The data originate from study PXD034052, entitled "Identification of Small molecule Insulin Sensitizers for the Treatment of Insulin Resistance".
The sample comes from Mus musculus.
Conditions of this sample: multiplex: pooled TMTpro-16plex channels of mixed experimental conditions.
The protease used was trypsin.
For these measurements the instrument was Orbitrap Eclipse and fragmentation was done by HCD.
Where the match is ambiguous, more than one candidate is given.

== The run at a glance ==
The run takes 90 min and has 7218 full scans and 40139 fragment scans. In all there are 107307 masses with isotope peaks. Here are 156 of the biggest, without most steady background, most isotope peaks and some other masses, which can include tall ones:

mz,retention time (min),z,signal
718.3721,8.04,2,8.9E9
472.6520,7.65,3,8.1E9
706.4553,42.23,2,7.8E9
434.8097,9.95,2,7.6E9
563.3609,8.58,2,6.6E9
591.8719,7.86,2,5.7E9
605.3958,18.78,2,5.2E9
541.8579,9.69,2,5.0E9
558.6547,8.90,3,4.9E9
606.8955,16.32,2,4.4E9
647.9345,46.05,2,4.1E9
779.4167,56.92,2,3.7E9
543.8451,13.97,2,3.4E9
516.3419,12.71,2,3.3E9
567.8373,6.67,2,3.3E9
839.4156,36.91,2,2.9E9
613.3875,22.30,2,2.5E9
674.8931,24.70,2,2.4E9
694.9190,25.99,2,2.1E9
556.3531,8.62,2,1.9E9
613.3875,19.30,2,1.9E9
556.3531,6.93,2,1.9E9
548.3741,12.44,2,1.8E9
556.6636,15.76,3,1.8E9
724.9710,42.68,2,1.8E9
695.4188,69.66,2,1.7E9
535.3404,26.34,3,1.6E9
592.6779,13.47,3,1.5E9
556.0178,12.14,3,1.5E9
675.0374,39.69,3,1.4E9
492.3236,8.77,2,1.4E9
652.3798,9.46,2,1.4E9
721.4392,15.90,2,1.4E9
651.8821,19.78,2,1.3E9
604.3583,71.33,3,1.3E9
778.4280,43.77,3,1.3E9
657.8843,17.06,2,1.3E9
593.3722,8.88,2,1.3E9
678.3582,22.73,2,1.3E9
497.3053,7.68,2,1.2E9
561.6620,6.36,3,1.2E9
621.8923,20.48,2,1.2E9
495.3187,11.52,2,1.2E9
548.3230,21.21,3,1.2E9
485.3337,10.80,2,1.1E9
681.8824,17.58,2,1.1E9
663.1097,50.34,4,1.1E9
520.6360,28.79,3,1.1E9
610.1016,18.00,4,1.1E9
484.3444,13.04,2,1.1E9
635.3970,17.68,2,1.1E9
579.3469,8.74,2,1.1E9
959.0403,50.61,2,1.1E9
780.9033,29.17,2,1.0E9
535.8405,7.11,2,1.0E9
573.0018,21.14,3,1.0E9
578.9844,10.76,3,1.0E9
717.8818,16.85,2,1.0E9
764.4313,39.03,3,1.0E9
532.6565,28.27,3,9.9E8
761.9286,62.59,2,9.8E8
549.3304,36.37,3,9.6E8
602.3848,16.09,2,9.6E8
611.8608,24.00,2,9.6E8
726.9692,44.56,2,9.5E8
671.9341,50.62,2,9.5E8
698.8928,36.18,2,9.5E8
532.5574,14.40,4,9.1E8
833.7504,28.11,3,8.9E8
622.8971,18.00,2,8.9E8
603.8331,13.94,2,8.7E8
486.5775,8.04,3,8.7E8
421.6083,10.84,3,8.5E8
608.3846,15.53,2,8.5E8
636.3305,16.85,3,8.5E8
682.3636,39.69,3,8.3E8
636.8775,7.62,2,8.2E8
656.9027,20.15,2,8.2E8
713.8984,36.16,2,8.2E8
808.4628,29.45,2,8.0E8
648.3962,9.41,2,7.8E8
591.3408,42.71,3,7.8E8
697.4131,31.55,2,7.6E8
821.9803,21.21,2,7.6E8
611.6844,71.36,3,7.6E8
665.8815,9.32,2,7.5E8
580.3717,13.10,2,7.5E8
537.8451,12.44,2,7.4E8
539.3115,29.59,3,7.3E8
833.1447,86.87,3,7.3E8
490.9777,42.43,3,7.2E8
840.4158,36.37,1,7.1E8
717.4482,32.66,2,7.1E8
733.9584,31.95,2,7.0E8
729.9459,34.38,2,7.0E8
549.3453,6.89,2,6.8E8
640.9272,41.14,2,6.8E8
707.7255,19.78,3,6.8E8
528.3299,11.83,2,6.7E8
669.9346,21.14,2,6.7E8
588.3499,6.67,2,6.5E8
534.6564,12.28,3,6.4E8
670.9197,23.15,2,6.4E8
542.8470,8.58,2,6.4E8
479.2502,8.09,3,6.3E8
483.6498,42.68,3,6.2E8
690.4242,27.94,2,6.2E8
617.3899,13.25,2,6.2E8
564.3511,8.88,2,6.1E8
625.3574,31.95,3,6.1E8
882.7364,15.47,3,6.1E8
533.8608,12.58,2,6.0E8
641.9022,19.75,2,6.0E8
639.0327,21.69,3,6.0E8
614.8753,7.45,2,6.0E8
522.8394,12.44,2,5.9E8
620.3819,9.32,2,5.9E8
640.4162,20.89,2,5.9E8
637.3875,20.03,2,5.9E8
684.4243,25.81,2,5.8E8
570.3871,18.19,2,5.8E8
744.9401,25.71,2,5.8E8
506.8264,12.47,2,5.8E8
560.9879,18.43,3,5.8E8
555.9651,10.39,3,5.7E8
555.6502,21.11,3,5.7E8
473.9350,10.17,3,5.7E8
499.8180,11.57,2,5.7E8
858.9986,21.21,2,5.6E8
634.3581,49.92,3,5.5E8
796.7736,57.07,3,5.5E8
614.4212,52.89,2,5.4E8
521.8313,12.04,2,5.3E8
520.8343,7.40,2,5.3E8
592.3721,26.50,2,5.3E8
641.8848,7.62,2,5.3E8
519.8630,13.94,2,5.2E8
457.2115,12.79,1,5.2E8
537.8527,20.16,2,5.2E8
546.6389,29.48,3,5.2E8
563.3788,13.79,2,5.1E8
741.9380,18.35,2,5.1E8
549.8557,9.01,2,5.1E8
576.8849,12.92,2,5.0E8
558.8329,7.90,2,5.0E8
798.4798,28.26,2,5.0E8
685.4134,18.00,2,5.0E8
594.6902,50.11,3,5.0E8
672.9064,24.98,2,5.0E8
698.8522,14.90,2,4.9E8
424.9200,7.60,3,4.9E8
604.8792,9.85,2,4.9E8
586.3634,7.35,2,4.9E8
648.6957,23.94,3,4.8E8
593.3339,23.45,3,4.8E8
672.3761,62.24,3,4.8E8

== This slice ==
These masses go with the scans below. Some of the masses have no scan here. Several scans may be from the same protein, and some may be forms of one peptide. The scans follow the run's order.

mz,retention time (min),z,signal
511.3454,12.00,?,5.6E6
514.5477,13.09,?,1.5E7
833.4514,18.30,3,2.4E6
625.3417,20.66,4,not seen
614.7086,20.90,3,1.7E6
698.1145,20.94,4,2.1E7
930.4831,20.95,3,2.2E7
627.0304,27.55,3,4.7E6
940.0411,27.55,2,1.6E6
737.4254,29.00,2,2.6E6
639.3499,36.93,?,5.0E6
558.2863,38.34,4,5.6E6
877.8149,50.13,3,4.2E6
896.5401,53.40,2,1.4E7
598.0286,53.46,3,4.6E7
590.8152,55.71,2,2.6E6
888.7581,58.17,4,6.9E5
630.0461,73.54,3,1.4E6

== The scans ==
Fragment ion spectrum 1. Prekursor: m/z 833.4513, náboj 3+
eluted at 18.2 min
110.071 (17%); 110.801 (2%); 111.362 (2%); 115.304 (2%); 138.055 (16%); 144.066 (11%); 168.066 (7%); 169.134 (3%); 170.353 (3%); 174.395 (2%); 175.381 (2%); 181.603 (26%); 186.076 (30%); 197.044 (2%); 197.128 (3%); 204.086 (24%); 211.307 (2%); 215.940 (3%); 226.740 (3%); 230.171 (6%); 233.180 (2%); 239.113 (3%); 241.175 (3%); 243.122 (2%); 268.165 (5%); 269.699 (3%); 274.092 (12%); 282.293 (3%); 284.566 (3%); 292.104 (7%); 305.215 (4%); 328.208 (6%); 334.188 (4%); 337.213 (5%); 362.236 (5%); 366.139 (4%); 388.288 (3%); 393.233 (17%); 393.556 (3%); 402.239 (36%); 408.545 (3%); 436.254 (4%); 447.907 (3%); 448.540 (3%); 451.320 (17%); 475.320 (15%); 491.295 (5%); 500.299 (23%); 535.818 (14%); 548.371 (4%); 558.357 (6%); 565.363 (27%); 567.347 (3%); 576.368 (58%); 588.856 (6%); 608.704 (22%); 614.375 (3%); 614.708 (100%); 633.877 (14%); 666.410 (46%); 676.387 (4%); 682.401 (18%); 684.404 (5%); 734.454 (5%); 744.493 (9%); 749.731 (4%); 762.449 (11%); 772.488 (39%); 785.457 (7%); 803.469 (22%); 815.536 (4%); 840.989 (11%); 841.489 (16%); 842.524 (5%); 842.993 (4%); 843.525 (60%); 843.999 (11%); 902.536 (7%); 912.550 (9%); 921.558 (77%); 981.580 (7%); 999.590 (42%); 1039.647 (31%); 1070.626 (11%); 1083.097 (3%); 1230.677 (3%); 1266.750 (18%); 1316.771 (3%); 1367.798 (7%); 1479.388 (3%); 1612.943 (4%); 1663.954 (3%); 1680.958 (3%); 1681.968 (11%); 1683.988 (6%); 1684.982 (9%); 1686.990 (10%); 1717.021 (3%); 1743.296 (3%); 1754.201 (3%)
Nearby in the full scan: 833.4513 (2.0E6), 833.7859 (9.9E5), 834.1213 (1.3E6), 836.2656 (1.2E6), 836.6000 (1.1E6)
Peaks accounted for:
614.708: Y0(3+)
921.558: Y0(2+)
843.525: b6
576.368: b3
666.410: y3
999.590: y6
772.488: b5
402.239: y4(2+)
1039.647: b8
186.076: ox HexNAc-H2O
565.363: y2
204.086: ox HexNAc
500.299: y6(2+)
803.469: y4
682.401: Y1(3+)
1266.750: y9
110.071: imm H
451.320: y1
393.233: y4-H2O(2+)
138.055: ox HexNAc fragment
475.320: b2
633.877: y9(2+)
535.818: y7(2+)
274.092: ox NeuAc-H2O
1070.626: y7
144.066: ox HexNAc fragment
744.493: a5
1367.798: y10
168.066: ox HexNAc-2H2O
981.580: y6-H2O
785.457: y4-H2O
902.536: y5
292.104: ox NeuAc
558.357: b3-H2O
588.856: b9(2+)
268.165: int. PVA
362.236: b1
684.404: y10(2+)
491.295: y6-H2O(2+)
366.139: ox HexHexNAc
334.188: int. PVH
305.215: whole tag
815.536: a6
548.371: a3
169.134: int. PV-CO
239.113: int. HT
197.128: int. PV
Peptide matches:
- [TMTpro]-GLTPVAPVHTNK[TMTpro] with O-linked sugar of composition HexNAc1Hex1NeuAc1 (+656.228 Da) (unlocalised) | 90%

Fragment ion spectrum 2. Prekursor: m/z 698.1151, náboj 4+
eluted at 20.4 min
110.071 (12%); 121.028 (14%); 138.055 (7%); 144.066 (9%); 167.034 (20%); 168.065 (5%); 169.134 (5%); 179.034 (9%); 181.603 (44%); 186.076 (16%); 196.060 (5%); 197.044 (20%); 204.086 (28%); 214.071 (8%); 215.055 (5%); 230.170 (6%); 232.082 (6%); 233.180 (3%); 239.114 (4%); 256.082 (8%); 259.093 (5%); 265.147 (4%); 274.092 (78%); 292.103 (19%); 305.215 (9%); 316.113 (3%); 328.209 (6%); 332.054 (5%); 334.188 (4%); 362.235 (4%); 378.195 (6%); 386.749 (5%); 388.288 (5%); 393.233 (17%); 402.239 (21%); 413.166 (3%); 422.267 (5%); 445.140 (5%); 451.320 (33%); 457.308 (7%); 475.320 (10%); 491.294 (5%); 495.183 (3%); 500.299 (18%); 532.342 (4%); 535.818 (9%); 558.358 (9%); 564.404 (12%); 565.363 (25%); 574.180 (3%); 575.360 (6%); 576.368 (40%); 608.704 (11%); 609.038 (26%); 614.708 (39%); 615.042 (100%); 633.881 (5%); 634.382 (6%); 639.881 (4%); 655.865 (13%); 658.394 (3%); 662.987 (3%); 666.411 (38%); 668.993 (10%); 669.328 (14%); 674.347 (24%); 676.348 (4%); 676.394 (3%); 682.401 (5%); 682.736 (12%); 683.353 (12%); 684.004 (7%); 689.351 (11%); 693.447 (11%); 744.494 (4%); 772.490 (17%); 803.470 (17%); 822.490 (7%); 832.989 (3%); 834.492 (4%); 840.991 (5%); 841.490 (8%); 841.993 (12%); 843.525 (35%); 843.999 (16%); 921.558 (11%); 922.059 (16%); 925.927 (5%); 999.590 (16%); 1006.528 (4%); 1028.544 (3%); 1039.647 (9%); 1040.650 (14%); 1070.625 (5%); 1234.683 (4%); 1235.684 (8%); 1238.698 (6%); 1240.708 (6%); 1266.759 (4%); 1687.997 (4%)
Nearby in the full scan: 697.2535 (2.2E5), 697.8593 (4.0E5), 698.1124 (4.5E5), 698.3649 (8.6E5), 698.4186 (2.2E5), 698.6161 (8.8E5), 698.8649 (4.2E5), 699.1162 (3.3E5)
Peaks accounted for:
274.092: ox NeuAc-H2O
576.368: b3
614.708: Y0(3+)
666.411: y3
843.525: b6
451.320: y1
204.086: ox HexNAc
565.363: y2
402.239: y4(2+)
292.103: ox NeuAc
500.299: y6(2+)
803.470: y4
772.490: b5
393.233: y4-H2O(2+)
186.076: ox HexNAc-H2O
999.590: y6
922.059: Y0(2+) isotope
110.071: imm H
921.558: Y0(2+)
475.320: b2
1039.647: b8
558.358: b3-H2O
535.818: y7(2+)
144.066: ox HexNAc fragment
305.215: whole tag
457.308: b2-H2O
138.055: ox HexNAc fragment
634.382: y9(2+) isotope
491.294: y6-H2O(2+)
1070.625: y7
633.881: y9(2+)
168.065: ox HexNAc-2H2O
682.401: Y1(3+)
239.114: int. HT
744.494: a5
334.188: int. PVH
1266.759: y9
362.235: b1
Peptide matches:
- [TMTpro]-GLTPVAPVHTNK[TMTpro] + O-linked sugar of composition HexNAc1Hex1NeuAc2 (+947.323 Da) (site open) | 90%

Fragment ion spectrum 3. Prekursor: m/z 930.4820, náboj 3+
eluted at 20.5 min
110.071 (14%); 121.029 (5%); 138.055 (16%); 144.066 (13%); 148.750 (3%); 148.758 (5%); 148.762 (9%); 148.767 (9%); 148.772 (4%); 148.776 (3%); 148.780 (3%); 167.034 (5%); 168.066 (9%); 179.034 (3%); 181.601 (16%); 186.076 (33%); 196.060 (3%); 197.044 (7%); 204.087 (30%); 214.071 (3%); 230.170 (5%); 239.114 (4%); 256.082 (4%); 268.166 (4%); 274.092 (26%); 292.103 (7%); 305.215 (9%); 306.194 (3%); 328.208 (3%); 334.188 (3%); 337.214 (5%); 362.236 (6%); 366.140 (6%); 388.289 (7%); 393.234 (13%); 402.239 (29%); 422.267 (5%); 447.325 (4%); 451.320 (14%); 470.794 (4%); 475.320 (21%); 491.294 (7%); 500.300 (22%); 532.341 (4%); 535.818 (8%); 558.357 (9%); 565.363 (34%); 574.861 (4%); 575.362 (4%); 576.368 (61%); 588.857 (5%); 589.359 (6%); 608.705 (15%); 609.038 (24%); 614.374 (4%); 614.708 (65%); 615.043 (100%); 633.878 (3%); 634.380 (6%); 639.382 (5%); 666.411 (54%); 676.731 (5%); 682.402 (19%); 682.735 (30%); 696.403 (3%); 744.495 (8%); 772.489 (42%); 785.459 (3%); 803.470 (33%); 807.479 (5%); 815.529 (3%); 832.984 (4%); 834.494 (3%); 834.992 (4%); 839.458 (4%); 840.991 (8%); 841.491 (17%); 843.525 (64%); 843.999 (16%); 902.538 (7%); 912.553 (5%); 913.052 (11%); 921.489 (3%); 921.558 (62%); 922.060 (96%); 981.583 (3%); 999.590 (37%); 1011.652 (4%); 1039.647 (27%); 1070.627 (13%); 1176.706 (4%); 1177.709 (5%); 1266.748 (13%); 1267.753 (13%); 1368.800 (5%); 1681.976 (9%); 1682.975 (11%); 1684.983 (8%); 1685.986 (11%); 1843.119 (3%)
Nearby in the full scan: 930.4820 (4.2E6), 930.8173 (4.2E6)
Peaks accounted for:
615.043: Y0(3+) isotope
922.060: Y0(2+) isotope
614.708: Y0(3+)
843.525: b6
921.558: Y0(2+)
576.368: b3
666.411: y3
772.489: b5
999.590: y6
565.363: y2
803.470: y4
186.076: ox HexNAc-H2O
204.087: ox HexNAc
682.735: Y1(3+) isotope
402.239: y4(2+)
1039.647: b8
274.092: ox NeuAc-H2O
500.300: y6(2+)
475.320: b2
682.402: Y1(3+)
138.055: ox HexNAc fragment
451.320: y1
110.071: imm H
393.234: y4-H2O(2+)
1267.753: y9 isotope
1266.748: y9
144.066: ox HexNAc fragment
1070.627: y7
168.066: ox HexNAc-2H2O
305.215: whole tag
558.357: b3-H2O
744.495: a5
535.818: y7(2+)
491.294: y6-H2O(2+)
292.103: ox NeuAc
902.538: y5
589.359: b9(2+) isotope
366.140: ox HexHexNAc
362.236: b1
588.857: b9(2+)
1177.709: b9 isotope
639.382: b10(2+)
1011.652: a8
1176.706: b9
239.114: int. HT
268.166: int. PVA
447.325: a2
815.529: a6
633.878: y9(2+)
785.459: y4-H2O
696.403: b11(2+)
334.188: int. PVH
981.583: y6-H2O
Peptide matches:
- [TMTpro]-GLTPVAPVHTNK[TMTpro] + O-linked sugar of composition HexNAc1Hex1NeuAc2 (+947.323 Da) (site open) | 90%

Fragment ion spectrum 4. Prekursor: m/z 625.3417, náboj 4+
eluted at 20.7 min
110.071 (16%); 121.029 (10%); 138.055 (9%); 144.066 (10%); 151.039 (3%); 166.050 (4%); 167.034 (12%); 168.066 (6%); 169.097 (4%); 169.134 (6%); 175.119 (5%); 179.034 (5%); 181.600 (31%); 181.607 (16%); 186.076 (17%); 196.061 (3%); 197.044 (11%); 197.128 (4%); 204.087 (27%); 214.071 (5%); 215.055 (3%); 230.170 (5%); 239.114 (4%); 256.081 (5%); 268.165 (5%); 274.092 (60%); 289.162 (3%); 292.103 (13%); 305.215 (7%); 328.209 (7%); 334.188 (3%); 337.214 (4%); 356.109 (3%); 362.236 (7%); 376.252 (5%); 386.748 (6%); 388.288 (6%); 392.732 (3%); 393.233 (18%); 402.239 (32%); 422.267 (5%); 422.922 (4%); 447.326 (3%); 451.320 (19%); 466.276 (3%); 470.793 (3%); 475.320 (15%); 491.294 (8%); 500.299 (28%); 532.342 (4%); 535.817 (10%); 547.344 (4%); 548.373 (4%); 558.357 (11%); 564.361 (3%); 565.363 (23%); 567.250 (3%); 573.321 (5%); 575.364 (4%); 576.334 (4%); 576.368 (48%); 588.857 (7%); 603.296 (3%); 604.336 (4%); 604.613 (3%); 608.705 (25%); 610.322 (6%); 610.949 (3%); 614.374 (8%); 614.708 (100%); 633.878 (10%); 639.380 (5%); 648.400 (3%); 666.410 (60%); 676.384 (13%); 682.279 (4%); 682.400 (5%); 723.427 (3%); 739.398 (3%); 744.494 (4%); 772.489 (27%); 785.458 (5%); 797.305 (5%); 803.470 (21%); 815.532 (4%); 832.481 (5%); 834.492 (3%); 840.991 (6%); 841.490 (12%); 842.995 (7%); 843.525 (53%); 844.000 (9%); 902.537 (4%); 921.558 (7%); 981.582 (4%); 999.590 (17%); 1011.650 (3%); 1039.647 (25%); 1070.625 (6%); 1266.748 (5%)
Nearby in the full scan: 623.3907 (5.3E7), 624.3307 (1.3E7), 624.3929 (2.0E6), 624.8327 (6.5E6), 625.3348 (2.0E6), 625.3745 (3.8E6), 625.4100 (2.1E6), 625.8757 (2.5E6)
Peaks accounted for:
614.708: Y0(3+)
274.092: ox NeuAc-H2O
666.410: y3
843.525: b6
576.368: b3
402.239: y4(2+)
500.299: y6(2+)
772.489: b5
204.087: ox HexNAc
1039.647: b8
565.363: y2
803.470: y4
451.320: y1
393.233: y4-H2O(2+)
999.590: y6
186.076: ox HexNAc-H2O
110.071: imm H
475.320: b2
292.103: ox NeuAc
558.357: b3-H2O
633.878: y9(2+)
144.066: ox HexNAc fragment
535.817: y7(2+)
138.055: ox HexNAc fragment
491.294: y6-H2O(2+)
305.215: whole tag
588.857: b9(2+)
362.236: b1
921.558: Y0(2+)
168.066: ox HexNAc-2H2O
1070.625: y7
169.134: int. PV-CO
639.380: b10(2+)
682.400: Y1(3+)
785.458: y4-H2O
1266.748: y9
268.165: int. PVA
548.373: a3
744.494: a5
239.114: int. HT
169.097: int. AP
422.922: y9(3+)
902.537: y5
197.128: int. PV
815.532: a6
981.582: y6-H2O
334.188: int. PVH
648.400: y3-H2O
447.326: a2
1011.650: a8
Peptide matches:
- [TMTpro]-GLTPVAPVHTNK[TMTpro] and O-linked sugar of composition HexNAc1Hex1NeuAc1 (+656.228 Da), position not fixed by the fragments | 90%

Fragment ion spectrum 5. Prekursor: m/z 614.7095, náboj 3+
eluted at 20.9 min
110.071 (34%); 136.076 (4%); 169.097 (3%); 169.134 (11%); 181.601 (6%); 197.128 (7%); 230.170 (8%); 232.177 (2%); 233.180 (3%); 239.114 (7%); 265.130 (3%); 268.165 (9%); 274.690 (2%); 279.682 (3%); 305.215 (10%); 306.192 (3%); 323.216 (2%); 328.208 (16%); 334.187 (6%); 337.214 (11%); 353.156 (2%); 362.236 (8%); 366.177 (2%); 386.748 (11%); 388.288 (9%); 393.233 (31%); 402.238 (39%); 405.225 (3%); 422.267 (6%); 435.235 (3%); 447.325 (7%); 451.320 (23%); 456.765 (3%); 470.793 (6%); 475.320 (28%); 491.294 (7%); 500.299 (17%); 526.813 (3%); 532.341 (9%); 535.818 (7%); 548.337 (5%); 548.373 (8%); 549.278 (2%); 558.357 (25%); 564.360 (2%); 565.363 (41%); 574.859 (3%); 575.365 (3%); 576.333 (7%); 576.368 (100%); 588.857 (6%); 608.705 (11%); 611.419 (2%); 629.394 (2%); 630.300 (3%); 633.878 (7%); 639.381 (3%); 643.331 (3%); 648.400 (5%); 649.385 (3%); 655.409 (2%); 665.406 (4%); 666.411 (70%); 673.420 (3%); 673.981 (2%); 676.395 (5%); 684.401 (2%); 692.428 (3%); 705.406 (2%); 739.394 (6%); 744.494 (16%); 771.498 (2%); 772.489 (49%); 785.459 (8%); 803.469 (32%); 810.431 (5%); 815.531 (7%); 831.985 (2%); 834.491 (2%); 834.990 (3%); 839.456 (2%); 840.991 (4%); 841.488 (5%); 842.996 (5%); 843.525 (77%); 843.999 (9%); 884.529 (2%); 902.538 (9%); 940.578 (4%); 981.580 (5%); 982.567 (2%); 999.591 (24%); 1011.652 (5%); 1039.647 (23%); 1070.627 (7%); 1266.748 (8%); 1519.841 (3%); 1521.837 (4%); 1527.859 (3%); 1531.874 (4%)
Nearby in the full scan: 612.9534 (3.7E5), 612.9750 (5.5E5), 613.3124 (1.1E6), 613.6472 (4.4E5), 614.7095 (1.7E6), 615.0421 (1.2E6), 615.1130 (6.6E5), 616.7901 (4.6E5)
Peaks accounted for:
576.368: b3
843.525: b6
666.411: y3
772.489: b5
565.363: y2
402.238: y4(2+)
110.071: imm H
803.469: y4
393.233: y4-H2O(2+)
475.320: b2
558.357: b3-H2O
999.591: y6
1039.647: b8
451.320: y1
500.299: y6(2+)
744.494: a5
608.705: p-H2O(3+)
169.134: int. PV-CO
305.215: whole tag
902.538: y5
268.165: int. PVA
785.459: y4-H2O
548.373: a3
362.236: b1
1266.748: y9
535.818: y7(2+)
197.128: int. PV
815.531: a6
1070.627: y7
633.878: y9(2+)
491.294: y6-H2O(2+)
447.325: a2
239.114: int. HT
588.857: b9(2+)
334.187: int. PVH
1011.652: a8
648.400: y3-H2O
548.337: y2-NH3
981.580: y6-H2O
940.578: b7
169.097: int. AP
639.381: b10(2+)
673.420: b4
405.225: int. APVH
435.235: int. PVHT
649.385: y3-NH3
526.813: y7-H2O(2+)
884.529: y5-H2O
353.156: int. HTN
655.409: b4-H2O
684.401: y10(2+)
549.278: int. PVHTN
982.567: y6-NH3
Peptide matches:
- [TMTpro]-GLTPVAPVHTNK[TMTpro] | 99%

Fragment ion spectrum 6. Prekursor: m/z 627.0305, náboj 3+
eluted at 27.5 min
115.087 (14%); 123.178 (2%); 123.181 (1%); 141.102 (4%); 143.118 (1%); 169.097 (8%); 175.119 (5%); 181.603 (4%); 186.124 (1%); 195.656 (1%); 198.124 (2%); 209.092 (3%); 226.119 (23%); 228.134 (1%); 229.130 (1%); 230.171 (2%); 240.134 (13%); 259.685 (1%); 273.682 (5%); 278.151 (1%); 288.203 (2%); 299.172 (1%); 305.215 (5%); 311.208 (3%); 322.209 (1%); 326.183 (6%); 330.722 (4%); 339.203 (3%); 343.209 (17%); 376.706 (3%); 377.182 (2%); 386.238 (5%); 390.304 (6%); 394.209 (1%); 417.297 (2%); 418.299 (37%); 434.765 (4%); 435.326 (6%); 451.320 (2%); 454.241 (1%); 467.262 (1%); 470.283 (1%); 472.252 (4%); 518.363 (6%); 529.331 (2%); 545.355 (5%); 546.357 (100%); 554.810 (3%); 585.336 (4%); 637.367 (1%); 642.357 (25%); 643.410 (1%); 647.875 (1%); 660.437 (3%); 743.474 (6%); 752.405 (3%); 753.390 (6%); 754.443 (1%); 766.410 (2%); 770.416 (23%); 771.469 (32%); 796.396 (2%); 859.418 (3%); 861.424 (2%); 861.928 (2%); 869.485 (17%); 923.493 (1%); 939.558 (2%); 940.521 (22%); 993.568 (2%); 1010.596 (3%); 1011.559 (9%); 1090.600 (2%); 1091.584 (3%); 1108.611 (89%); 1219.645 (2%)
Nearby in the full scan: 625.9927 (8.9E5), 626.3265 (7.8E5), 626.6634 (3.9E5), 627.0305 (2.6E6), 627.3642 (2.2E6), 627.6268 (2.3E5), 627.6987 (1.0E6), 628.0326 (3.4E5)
Peaks accounted for:
546.357: b2
1108.611: y11
418.299: b1
771.469: b4
642.357: y6
770.416: y7
226.119: int. QP
940.521: y9
869.485: y8
343.209: y3
240.134: int. PAA
1011.559: y10
169.097: int. PA
326.183: y3-NH3
518.363: a2
753.390: y7-NH3
390.304: a1
743.474: a4
305.215: whole tag
175.119: y1
472.252: y4
585.336: y5
141.102: int. PA-CO
1010.596: b7
752.405: y7-H2O
339.203: int. PAAV
554.810: y11(2+)
376.706: y7-H2O(2+)
1091.584: y11-NH3
529.331: b2-NH3
1219.645: y12-NH3
198.124: int. QP-CO
993.568: b7-NH3
939.558: b6
1090.600: y11-H2O
923.493: y9-NH3
643.410: b3
229.130: y2-NH3
394.209: int. PQPA
467.262: int. PAAVQ
299.172: int. AVQ
228.134: int. VQ
454.241: y4-H2O
754.443: b4-NH3
Peptide matches:
- [TMTpro]-LQPQPAAVQGLEPAR | 99%

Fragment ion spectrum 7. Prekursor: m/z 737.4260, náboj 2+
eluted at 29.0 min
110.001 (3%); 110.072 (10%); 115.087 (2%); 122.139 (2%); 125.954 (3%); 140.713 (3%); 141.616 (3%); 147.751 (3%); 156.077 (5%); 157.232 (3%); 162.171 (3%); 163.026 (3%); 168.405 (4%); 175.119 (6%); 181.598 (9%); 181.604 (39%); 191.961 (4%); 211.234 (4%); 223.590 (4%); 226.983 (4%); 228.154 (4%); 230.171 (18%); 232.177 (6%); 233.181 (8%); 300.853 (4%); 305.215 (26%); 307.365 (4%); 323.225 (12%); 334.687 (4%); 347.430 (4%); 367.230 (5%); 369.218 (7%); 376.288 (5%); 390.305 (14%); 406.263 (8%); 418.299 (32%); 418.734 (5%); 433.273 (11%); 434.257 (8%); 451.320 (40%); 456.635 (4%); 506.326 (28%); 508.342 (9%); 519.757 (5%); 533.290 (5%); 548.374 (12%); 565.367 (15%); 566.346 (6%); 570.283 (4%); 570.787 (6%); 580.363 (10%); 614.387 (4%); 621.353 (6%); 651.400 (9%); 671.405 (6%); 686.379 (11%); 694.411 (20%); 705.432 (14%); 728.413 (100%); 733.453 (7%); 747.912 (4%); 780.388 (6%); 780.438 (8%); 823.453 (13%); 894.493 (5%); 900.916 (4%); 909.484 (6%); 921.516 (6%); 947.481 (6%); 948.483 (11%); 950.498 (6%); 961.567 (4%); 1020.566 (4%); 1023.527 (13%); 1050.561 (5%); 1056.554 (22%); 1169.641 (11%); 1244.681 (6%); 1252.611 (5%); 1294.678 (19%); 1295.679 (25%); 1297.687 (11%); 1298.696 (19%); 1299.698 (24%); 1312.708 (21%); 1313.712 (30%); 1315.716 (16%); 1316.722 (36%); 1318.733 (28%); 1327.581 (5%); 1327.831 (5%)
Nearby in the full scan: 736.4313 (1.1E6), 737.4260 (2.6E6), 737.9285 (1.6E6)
Peaks accounted for:
451.320: y1
418.299: b1
305.215: whole tag
1056.554: y6
694.411: b3
565.367: b2
390.305: a1
823.453: b4
1023.527: b6
580.363: y2
651.400: y3
780.438: y4
909.484: y5
894.493: b5
Peptide matches:
- [TMTpro]-LFEEAEK[TMTpro] | 99%

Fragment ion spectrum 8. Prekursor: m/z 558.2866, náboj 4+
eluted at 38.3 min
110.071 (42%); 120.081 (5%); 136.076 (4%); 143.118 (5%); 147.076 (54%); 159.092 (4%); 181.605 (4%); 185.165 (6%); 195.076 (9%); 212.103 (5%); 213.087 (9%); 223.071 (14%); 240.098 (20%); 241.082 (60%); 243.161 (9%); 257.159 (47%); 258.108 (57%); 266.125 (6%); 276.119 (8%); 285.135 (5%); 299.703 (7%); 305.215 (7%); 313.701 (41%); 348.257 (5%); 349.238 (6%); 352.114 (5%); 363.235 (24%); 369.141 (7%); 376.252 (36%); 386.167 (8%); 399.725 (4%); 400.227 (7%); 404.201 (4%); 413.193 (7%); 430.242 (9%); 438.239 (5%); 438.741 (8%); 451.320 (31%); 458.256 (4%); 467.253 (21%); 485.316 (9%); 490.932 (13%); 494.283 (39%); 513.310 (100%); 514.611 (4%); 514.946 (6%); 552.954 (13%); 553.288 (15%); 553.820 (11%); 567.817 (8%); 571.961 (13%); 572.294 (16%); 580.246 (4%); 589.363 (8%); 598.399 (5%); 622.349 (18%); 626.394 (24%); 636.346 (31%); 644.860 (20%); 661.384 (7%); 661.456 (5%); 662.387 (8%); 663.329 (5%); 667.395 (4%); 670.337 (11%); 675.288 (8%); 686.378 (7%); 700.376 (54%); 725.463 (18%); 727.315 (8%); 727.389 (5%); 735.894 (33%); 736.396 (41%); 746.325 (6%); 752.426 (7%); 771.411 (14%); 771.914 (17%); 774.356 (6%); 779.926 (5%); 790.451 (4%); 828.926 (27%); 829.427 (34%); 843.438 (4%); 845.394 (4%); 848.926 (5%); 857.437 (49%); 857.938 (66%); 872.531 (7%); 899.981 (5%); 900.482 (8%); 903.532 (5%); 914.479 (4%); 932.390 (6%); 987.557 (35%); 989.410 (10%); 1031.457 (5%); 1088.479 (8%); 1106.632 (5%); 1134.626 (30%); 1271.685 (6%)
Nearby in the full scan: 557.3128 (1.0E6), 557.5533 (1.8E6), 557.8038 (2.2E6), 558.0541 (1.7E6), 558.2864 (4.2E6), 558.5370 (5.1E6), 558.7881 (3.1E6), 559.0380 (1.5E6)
Peaks accounted for:
513.310: b2
857.938: b13(2+) isotope
258.108: y2-H2O
147.076: y1
700.376: b9(2+)
857.437: b13(2+)
257.159: b2(2+)
110.071: imm H
313.701: b3(2+)
736.396: b10(2+) isotope
494.283: b6(2+)
376.252: b1
987.557: b6
829.427: b12(2+) isotope
735.894: b10(2+)
636.346: b8(2+)
1134.626: b7
828.926: b12(2+)
626.394: b3
363.235: b4(2+)
467.253: b9(3+)
725.463: b4
771.914: b11(2+) isotope
572.294: b13(3+) isotope
553.288: b12(3+) isotope
771.411: b11(2+)
552.954: b12(3+)
490.932: b10(3+)
571.961: b13(3+)
485.316: a2
386.167: y3-H2O
567.817: b7(2+)
276.119: y2
305.215: whole tag
872.531: b5
413.193: int. FHQ
266.125: int. HQ
1271.685: b8
514.946: b11(3+) isotope
598.399: a3
285.135: int. FH
1106.632: a7
848.926: b13-NH3(2+)
120.081: imm F
348.257: a1
514.611: b11(3+)
Peptide matches:
- [TMTpro]-AHIVFDFHQAADGIQEQ | 99%

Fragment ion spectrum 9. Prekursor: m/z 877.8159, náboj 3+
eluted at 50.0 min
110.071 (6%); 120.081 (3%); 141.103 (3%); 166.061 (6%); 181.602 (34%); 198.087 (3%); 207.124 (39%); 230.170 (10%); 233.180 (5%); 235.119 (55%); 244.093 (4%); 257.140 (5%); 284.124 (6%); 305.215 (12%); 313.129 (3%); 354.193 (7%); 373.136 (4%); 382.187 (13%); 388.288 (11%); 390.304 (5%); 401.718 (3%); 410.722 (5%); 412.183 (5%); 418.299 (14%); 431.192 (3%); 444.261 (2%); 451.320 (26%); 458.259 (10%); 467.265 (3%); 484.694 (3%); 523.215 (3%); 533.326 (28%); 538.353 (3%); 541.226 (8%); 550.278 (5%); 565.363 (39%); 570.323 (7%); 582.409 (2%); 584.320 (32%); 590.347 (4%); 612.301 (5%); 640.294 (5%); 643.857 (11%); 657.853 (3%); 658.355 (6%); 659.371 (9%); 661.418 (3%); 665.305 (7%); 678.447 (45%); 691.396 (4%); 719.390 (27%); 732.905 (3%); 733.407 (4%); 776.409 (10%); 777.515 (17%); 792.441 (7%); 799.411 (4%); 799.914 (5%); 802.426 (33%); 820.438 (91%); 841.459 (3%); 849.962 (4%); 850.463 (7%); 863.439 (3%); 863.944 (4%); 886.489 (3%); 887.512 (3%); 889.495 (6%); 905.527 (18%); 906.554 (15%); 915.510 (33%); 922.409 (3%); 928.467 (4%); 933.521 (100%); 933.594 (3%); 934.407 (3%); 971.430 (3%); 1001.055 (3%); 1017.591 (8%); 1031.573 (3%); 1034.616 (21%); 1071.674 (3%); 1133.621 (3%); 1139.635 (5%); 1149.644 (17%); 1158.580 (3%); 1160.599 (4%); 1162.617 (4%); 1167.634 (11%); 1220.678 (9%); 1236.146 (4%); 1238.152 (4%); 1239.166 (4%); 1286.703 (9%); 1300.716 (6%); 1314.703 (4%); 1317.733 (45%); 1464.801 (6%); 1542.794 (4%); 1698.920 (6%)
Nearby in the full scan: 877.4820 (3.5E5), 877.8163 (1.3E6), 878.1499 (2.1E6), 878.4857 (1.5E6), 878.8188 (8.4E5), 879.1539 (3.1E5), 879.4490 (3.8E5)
Peaks accounted for:
933.521: b6
820.438: b5
235.119: int. PH
678.447: y3
1317.733: y9
207.124: int. PH-CO
565.363: y2
802.426: b5-H2O
915.510: b6-H2O
584.320: b8(2+)
533.326: b2
719.390: b4
451.320: y1
1034.616: y6
905.527: a6
777.515: y4
1149.644: y7
906.554: y5
418.299: b1
382.187: int. PHF
305.215: whole tag
1167.634: b8
1220.678: y8
659.371: y9(2+)
1286.703: a9
1017.591: y6-NH3
541.226: int. PAN[Deamidated]QE
850.463: y12(2+) isotope
665.305: int. PHFPAN[Deamidated]
792.441: a5
1464.801: y10
1300.716: y9-NH3
110.071: imm H
284.124: int. PAN[Deamidated]
1698.920: y12
640.294: int. PAN[Deamidated]QEV
412.183: int. PAN[Deamidated]Q
390.304: a1
1139.635: a8
799.914: b12(2+) isotope
550.278: int. PHFPA
1314.703: b9
849.962: y12(2+)
590.347: b3
863.944: b13(2+) isotope
733.407: y10(2+) isotope
799.411: b12(2+)
244.093: int. N[Deamidated]Q
691.396: a4
373.136: int. N[Deamidated]QE
657.853: b9(2+)
120.081: imm F
431.192: int. FPAN[Deamidated]
732.905: y10(2+)
661.418: y3-NH3
863.439: b13(2+)
Peptide matches:
- [TMTpro]-LDGETIPHFPAN[Deamidated]QEVLNK[TMTpro] | 99%

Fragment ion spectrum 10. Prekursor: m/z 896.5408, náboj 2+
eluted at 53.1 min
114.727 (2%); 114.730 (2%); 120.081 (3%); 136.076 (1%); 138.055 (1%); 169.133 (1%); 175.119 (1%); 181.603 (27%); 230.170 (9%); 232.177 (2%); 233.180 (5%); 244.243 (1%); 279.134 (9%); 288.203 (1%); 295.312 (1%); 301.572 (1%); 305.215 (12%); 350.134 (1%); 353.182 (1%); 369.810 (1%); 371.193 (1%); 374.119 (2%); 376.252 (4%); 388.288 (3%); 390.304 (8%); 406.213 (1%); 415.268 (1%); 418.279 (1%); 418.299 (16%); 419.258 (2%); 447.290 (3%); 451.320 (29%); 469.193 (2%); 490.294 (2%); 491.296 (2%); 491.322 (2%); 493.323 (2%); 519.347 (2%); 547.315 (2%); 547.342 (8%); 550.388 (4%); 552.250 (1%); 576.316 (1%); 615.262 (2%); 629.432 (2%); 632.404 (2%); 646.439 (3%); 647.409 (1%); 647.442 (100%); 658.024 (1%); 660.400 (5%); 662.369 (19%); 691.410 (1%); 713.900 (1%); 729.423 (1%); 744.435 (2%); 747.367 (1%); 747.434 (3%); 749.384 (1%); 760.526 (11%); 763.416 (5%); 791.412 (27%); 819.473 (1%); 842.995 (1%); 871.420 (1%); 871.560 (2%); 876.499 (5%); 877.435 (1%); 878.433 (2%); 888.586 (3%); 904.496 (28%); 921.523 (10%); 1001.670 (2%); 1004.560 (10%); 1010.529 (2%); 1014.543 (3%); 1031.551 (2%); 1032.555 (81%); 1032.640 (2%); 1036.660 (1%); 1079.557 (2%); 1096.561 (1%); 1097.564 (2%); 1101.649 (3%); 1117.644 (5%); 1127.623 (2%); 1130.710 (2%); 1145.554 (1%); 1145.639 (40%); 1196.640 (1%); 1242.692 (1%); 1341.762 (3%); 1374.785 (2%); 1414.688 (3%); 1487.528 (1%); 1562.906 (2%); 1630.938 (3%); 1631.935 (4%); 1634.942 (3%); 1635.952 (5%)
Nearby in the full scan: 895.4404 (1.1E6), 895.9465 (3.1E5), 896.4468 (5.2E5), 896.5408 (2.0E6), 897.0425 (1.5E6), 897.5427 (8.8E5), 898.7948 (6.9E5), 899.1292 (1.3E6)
Peaks accounted for:
647.442: y3
1032.555: b6
1145.639: b7
451.320: y1
904.496: b5
791.412: b4
662.369: b3
418.299: b1
305.215: whole tag
760.526: y4
1004.560: a6
547.342: b2
390.304: a1
876.499: a5
763.416: a4
1117.644: a7
550.388: y2
888.586: y5
1341.762: b9
1014.543: b6-H2O
1374.785: y9
871.560: y5-NH3
629.432: y3-H2O
1130.710: y7
1001.670: y6
1127.623: b7-H2O
519.347: a2
374.119: int. EDE
353.182: int. ELQ-H2O
1242.692: b8
371.193: int. ELQ
Peptide matches:
- [TMTpro]-IEDELQIPVK[TMTpro] | 99%

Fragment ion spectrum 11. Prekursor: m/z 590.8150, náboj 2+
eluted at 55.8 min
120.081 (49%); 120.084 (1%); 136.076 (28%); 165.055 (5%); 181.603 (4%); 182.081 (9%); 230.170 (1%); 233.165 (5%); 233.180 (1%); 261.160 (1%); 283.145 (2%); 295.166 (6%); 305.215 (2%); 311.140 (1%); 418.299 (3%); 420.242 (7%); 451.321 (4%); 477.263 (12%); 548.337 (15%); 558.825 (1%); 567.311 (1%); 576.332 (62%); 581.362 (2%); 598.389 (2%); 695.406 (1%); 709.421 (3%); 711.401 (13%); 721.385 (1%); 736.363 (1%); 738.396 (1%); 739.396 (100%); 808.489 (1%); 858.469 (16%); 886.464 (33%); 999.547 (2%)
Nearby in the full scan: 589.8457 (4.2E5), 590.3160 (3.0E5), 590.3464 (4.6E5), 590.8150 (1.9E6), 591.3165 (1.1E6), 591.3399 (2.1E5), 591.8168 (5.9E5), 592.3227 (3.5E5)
Peaks accounted for:
739.396: b4
576.332: b3
120.081: imm F
886.464: b5
136.076: imm Y
858.469: a5
548.337: a3
711.401: a4
477.263: b2
182.081: y1
420.242: b1
295.166: y2
233.165: int. FL-CO
305.215: whole tag
283.145: int. YF-CO
999.547: b6
261.160: int. FL
311.140: int. YF
721.385: b4-H2O
Peptide matches:
- [TMTpro]-DGVYFLY | 99%

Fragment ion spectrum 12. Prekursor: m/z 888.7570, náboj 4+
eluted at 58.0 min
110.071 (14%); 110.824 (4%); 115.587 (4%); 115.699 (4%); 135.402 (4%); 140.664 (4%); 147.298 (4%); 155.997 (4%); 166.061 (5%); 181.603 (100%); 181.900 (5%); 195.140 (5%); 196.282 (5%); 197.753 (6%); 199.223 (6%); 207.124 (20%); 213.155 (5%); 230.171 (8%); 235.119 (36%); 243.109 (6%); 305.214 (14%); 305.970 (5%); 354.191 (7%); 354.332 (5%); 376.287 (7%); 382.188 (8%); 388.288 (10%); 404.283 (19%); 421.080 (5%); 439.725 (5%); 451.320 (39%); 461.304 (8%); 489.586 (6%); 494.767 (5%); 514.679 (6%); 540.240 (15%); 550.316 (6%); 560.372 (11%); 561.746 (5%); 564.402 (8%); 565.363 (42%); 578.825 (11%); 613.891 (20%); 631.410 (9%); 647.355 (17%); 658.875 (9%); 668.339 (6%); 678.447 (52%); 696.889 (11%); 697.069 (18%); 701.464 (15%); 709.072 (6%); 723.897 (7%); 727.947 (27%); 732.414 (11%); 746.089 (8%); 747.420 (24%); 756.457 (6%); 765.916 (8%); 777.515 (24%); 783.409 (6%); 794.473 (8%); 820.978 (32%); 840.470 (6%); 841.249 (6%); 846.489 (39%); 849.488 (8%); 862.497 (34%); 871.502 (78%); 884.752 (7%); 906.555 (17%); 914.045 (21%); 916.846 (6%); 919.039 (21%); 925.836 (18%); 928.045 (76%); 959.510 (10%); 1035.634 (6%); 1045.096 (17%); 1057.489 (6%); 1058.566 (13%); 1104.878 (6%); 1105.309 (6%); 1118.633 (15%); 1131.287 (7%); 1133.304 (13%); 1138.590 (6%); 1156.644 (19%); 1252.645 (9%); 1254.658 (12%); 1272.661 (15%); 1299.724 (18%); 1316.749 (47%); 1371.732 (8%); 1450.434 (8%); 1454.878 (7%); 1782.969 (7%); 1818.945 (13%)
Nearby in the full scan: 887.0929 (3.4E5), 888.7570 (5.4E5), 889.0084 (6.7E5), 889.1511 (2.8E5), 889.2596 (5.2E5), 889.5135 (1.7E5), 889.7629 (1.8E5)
Against scan 9, this peptide measures about 920.57 Da heavier. Recurring here: scan 9's y1, y2, y3, y4 and y5.
Peaks accounted for:
871.502: b11(2+)
928.045: b12(2+)
678.447: y3
1316.749: y9
565.363: y2
451.320: y1
235.119: int. PH
862.497: b11-H2O(2+)
820.978: b10(2+)
727.947: b8(2+)
777.515: y4
919.039: b12-H2O(2+)
613.891: b6(2+)
207.124: int. PH-CO
404.283: b1
697.069: b14(3+)
925.836: b20(3+)
1299.724: y9-NH3
906.555: y5
1045.096: b14(2+)
1118.633: b15(2+)
540.240: int. PANQE
305.214: whole tag
110.071: imm H
732.414: y10(2+)
560.372: b3
631.410: b4
658.875: y9(2+)
746.089: b15(3+)
461.304: b2
382.188: int. PHF
794.473: b5
1454.878: b8
376.287: a1
723.897: y10-NH3(2+)
756.457: b9(2+)
840.470: y12-H2O(2+)
243.109: int. NQ
Peptide matches:
- [TMTpro]-VGVAYK[TMTpro]LDGETIPHFPANQEVLNK[TMTpro] | 99%

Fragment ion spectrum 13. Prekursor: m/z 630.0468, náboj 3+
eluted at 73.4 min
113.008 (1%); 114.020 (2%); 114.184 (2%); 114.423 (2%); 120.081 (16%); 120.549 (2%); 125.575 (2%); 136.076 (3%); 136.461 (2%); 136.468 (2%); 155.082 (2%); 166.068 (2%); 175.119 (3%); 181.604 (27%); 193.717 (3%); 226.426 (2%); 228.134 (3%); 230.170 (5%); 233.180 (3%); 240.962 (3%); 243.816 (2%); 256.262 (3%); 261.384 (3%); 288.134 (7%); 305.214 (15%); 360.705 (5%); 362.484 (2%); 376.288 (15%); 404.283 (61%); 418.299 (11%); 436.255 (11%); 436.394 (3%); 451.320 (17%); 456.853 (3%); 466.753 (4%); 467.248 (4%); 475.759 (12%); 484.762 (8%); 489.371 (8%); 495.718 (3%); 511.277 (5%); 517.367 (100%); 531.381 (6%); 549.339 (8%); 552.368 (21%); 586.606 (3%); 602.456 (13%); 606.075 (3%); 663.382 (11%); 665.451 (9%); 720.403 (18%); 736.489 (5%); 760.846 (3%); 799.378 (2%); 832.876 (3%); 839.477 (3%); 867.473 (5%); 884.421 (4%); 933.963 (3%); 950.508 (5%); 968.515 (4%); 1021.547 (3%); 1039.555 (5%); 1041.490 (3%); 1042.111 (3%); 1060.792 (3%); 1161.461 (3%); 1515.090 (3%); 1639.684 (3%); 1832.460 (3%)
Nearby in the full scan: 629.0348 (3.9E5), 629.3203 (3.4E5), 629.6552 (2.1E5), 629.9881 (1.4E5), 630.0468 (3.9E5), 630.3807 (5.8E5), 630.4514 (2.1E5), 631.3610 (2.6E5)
Peaks accounted for:
552.368: y2
720.403: b4
451.320: y1
120.081: imm F
305.214: whole tag
663.382: b3
436.255: b1
665.451: y3
549.339: b2
736.489: y4
1039.555: b7
867.473: b5
950.508: b6-H2O
968.515: b6
1021.547: b7-H2O
839.477: a5
Peptide matches:
- [TMTpro]-MINGFTALALTK[TMTpro] | 99%

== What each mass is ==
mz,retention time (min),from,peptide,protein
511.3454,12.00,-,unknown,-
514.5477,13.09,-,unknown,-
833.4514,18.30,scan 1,"[TMTpro]-GLTPVAPVHTNK[TMTpro] and O-linked sugar of composition HexNAc1Hex1NeuAc1 (+656.228 Da), position not fixed by the fragments",Tmem165
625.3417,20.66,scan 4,"[TMTpro]-GLTPVAPVHTNK[TMTpro] and O-linked sugar of composition HexNAc1Hex1NeuAc1 (+656.228 Da), position not fixed by the fragments",Tmem165
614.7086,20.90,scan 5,[TMTpro]-GLTPVAPVHTNK[TMTpro],Tmem165
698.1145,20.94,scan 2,"[TMTpro]-GLTPVAPVHTNK[TMTpro] plus O-linked sugar of composition HexNAc1Hex1NeuAc2 (+947.323 Da), site not determined",Tmem165
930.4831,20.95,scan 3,[TMTpro]-GLTPVAPVHTNK[TMTpro] with O-linked sugar of composition HexNAc1Hex1NeuAc2 (+947.323 Da); the site is not settled,Tmem165
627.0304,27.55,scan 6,[TMTpro]-LQPQPAAVQGLEPAR,Tmem165
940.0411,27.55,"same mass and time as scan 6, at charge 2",[TMTpro]-LQPQPAAVQGLEPAR,Tmem165
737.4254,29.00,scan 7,[TMTpro]-LFEEAEK[TMTpro],Adss2 (or a close relative)
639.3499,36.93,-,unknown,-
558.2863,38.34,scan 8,[TMTpro]-AHIVFDFHQAADGIQEQ,Adss2
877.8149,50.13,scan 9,[TMTpro]-LDGETIPHFPAN[Deamidated]QEVLNK[TMTpro],Adss2
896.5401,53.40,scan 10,[TMTpro]-IEDELQIPVK[TMTpro],Adss2
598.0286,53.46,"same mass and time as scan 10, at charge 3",[TMTpro]-IEDELQIPVK[TMTpro],Adss2
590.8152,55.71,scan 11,[TMTpro]-DGVYFLY,Adss2
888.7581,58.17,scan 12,[TMTpro]-VGVAYK[TMTpro]LDGETIPHFPANQEVLNK[TMTpro],Adss2
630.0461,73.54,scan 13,[TMTpro]-MINGFTALALTK[TMTpro],Adss2

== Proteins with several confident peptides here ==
- Scans 1, 2, 3, 4, 5 and 6: 2 peptides of Putative divalent cation/proton antiporter TMEM165 (Tmem165, P52875). These scans cover residues 53-67 and 71-82 of its 323 residues.
- Scans 7, 8, 9, 10, 11, 12 and 13: 7 peptides of Adenylosuccinate synthetase isozyme 2 (Adss2, P46664). These scans cover residues 106-112, 133-149, 233-239, 351-362, 374-397 and 432-441 of its 456 residues. 1 of the peptides could also come from a close relative.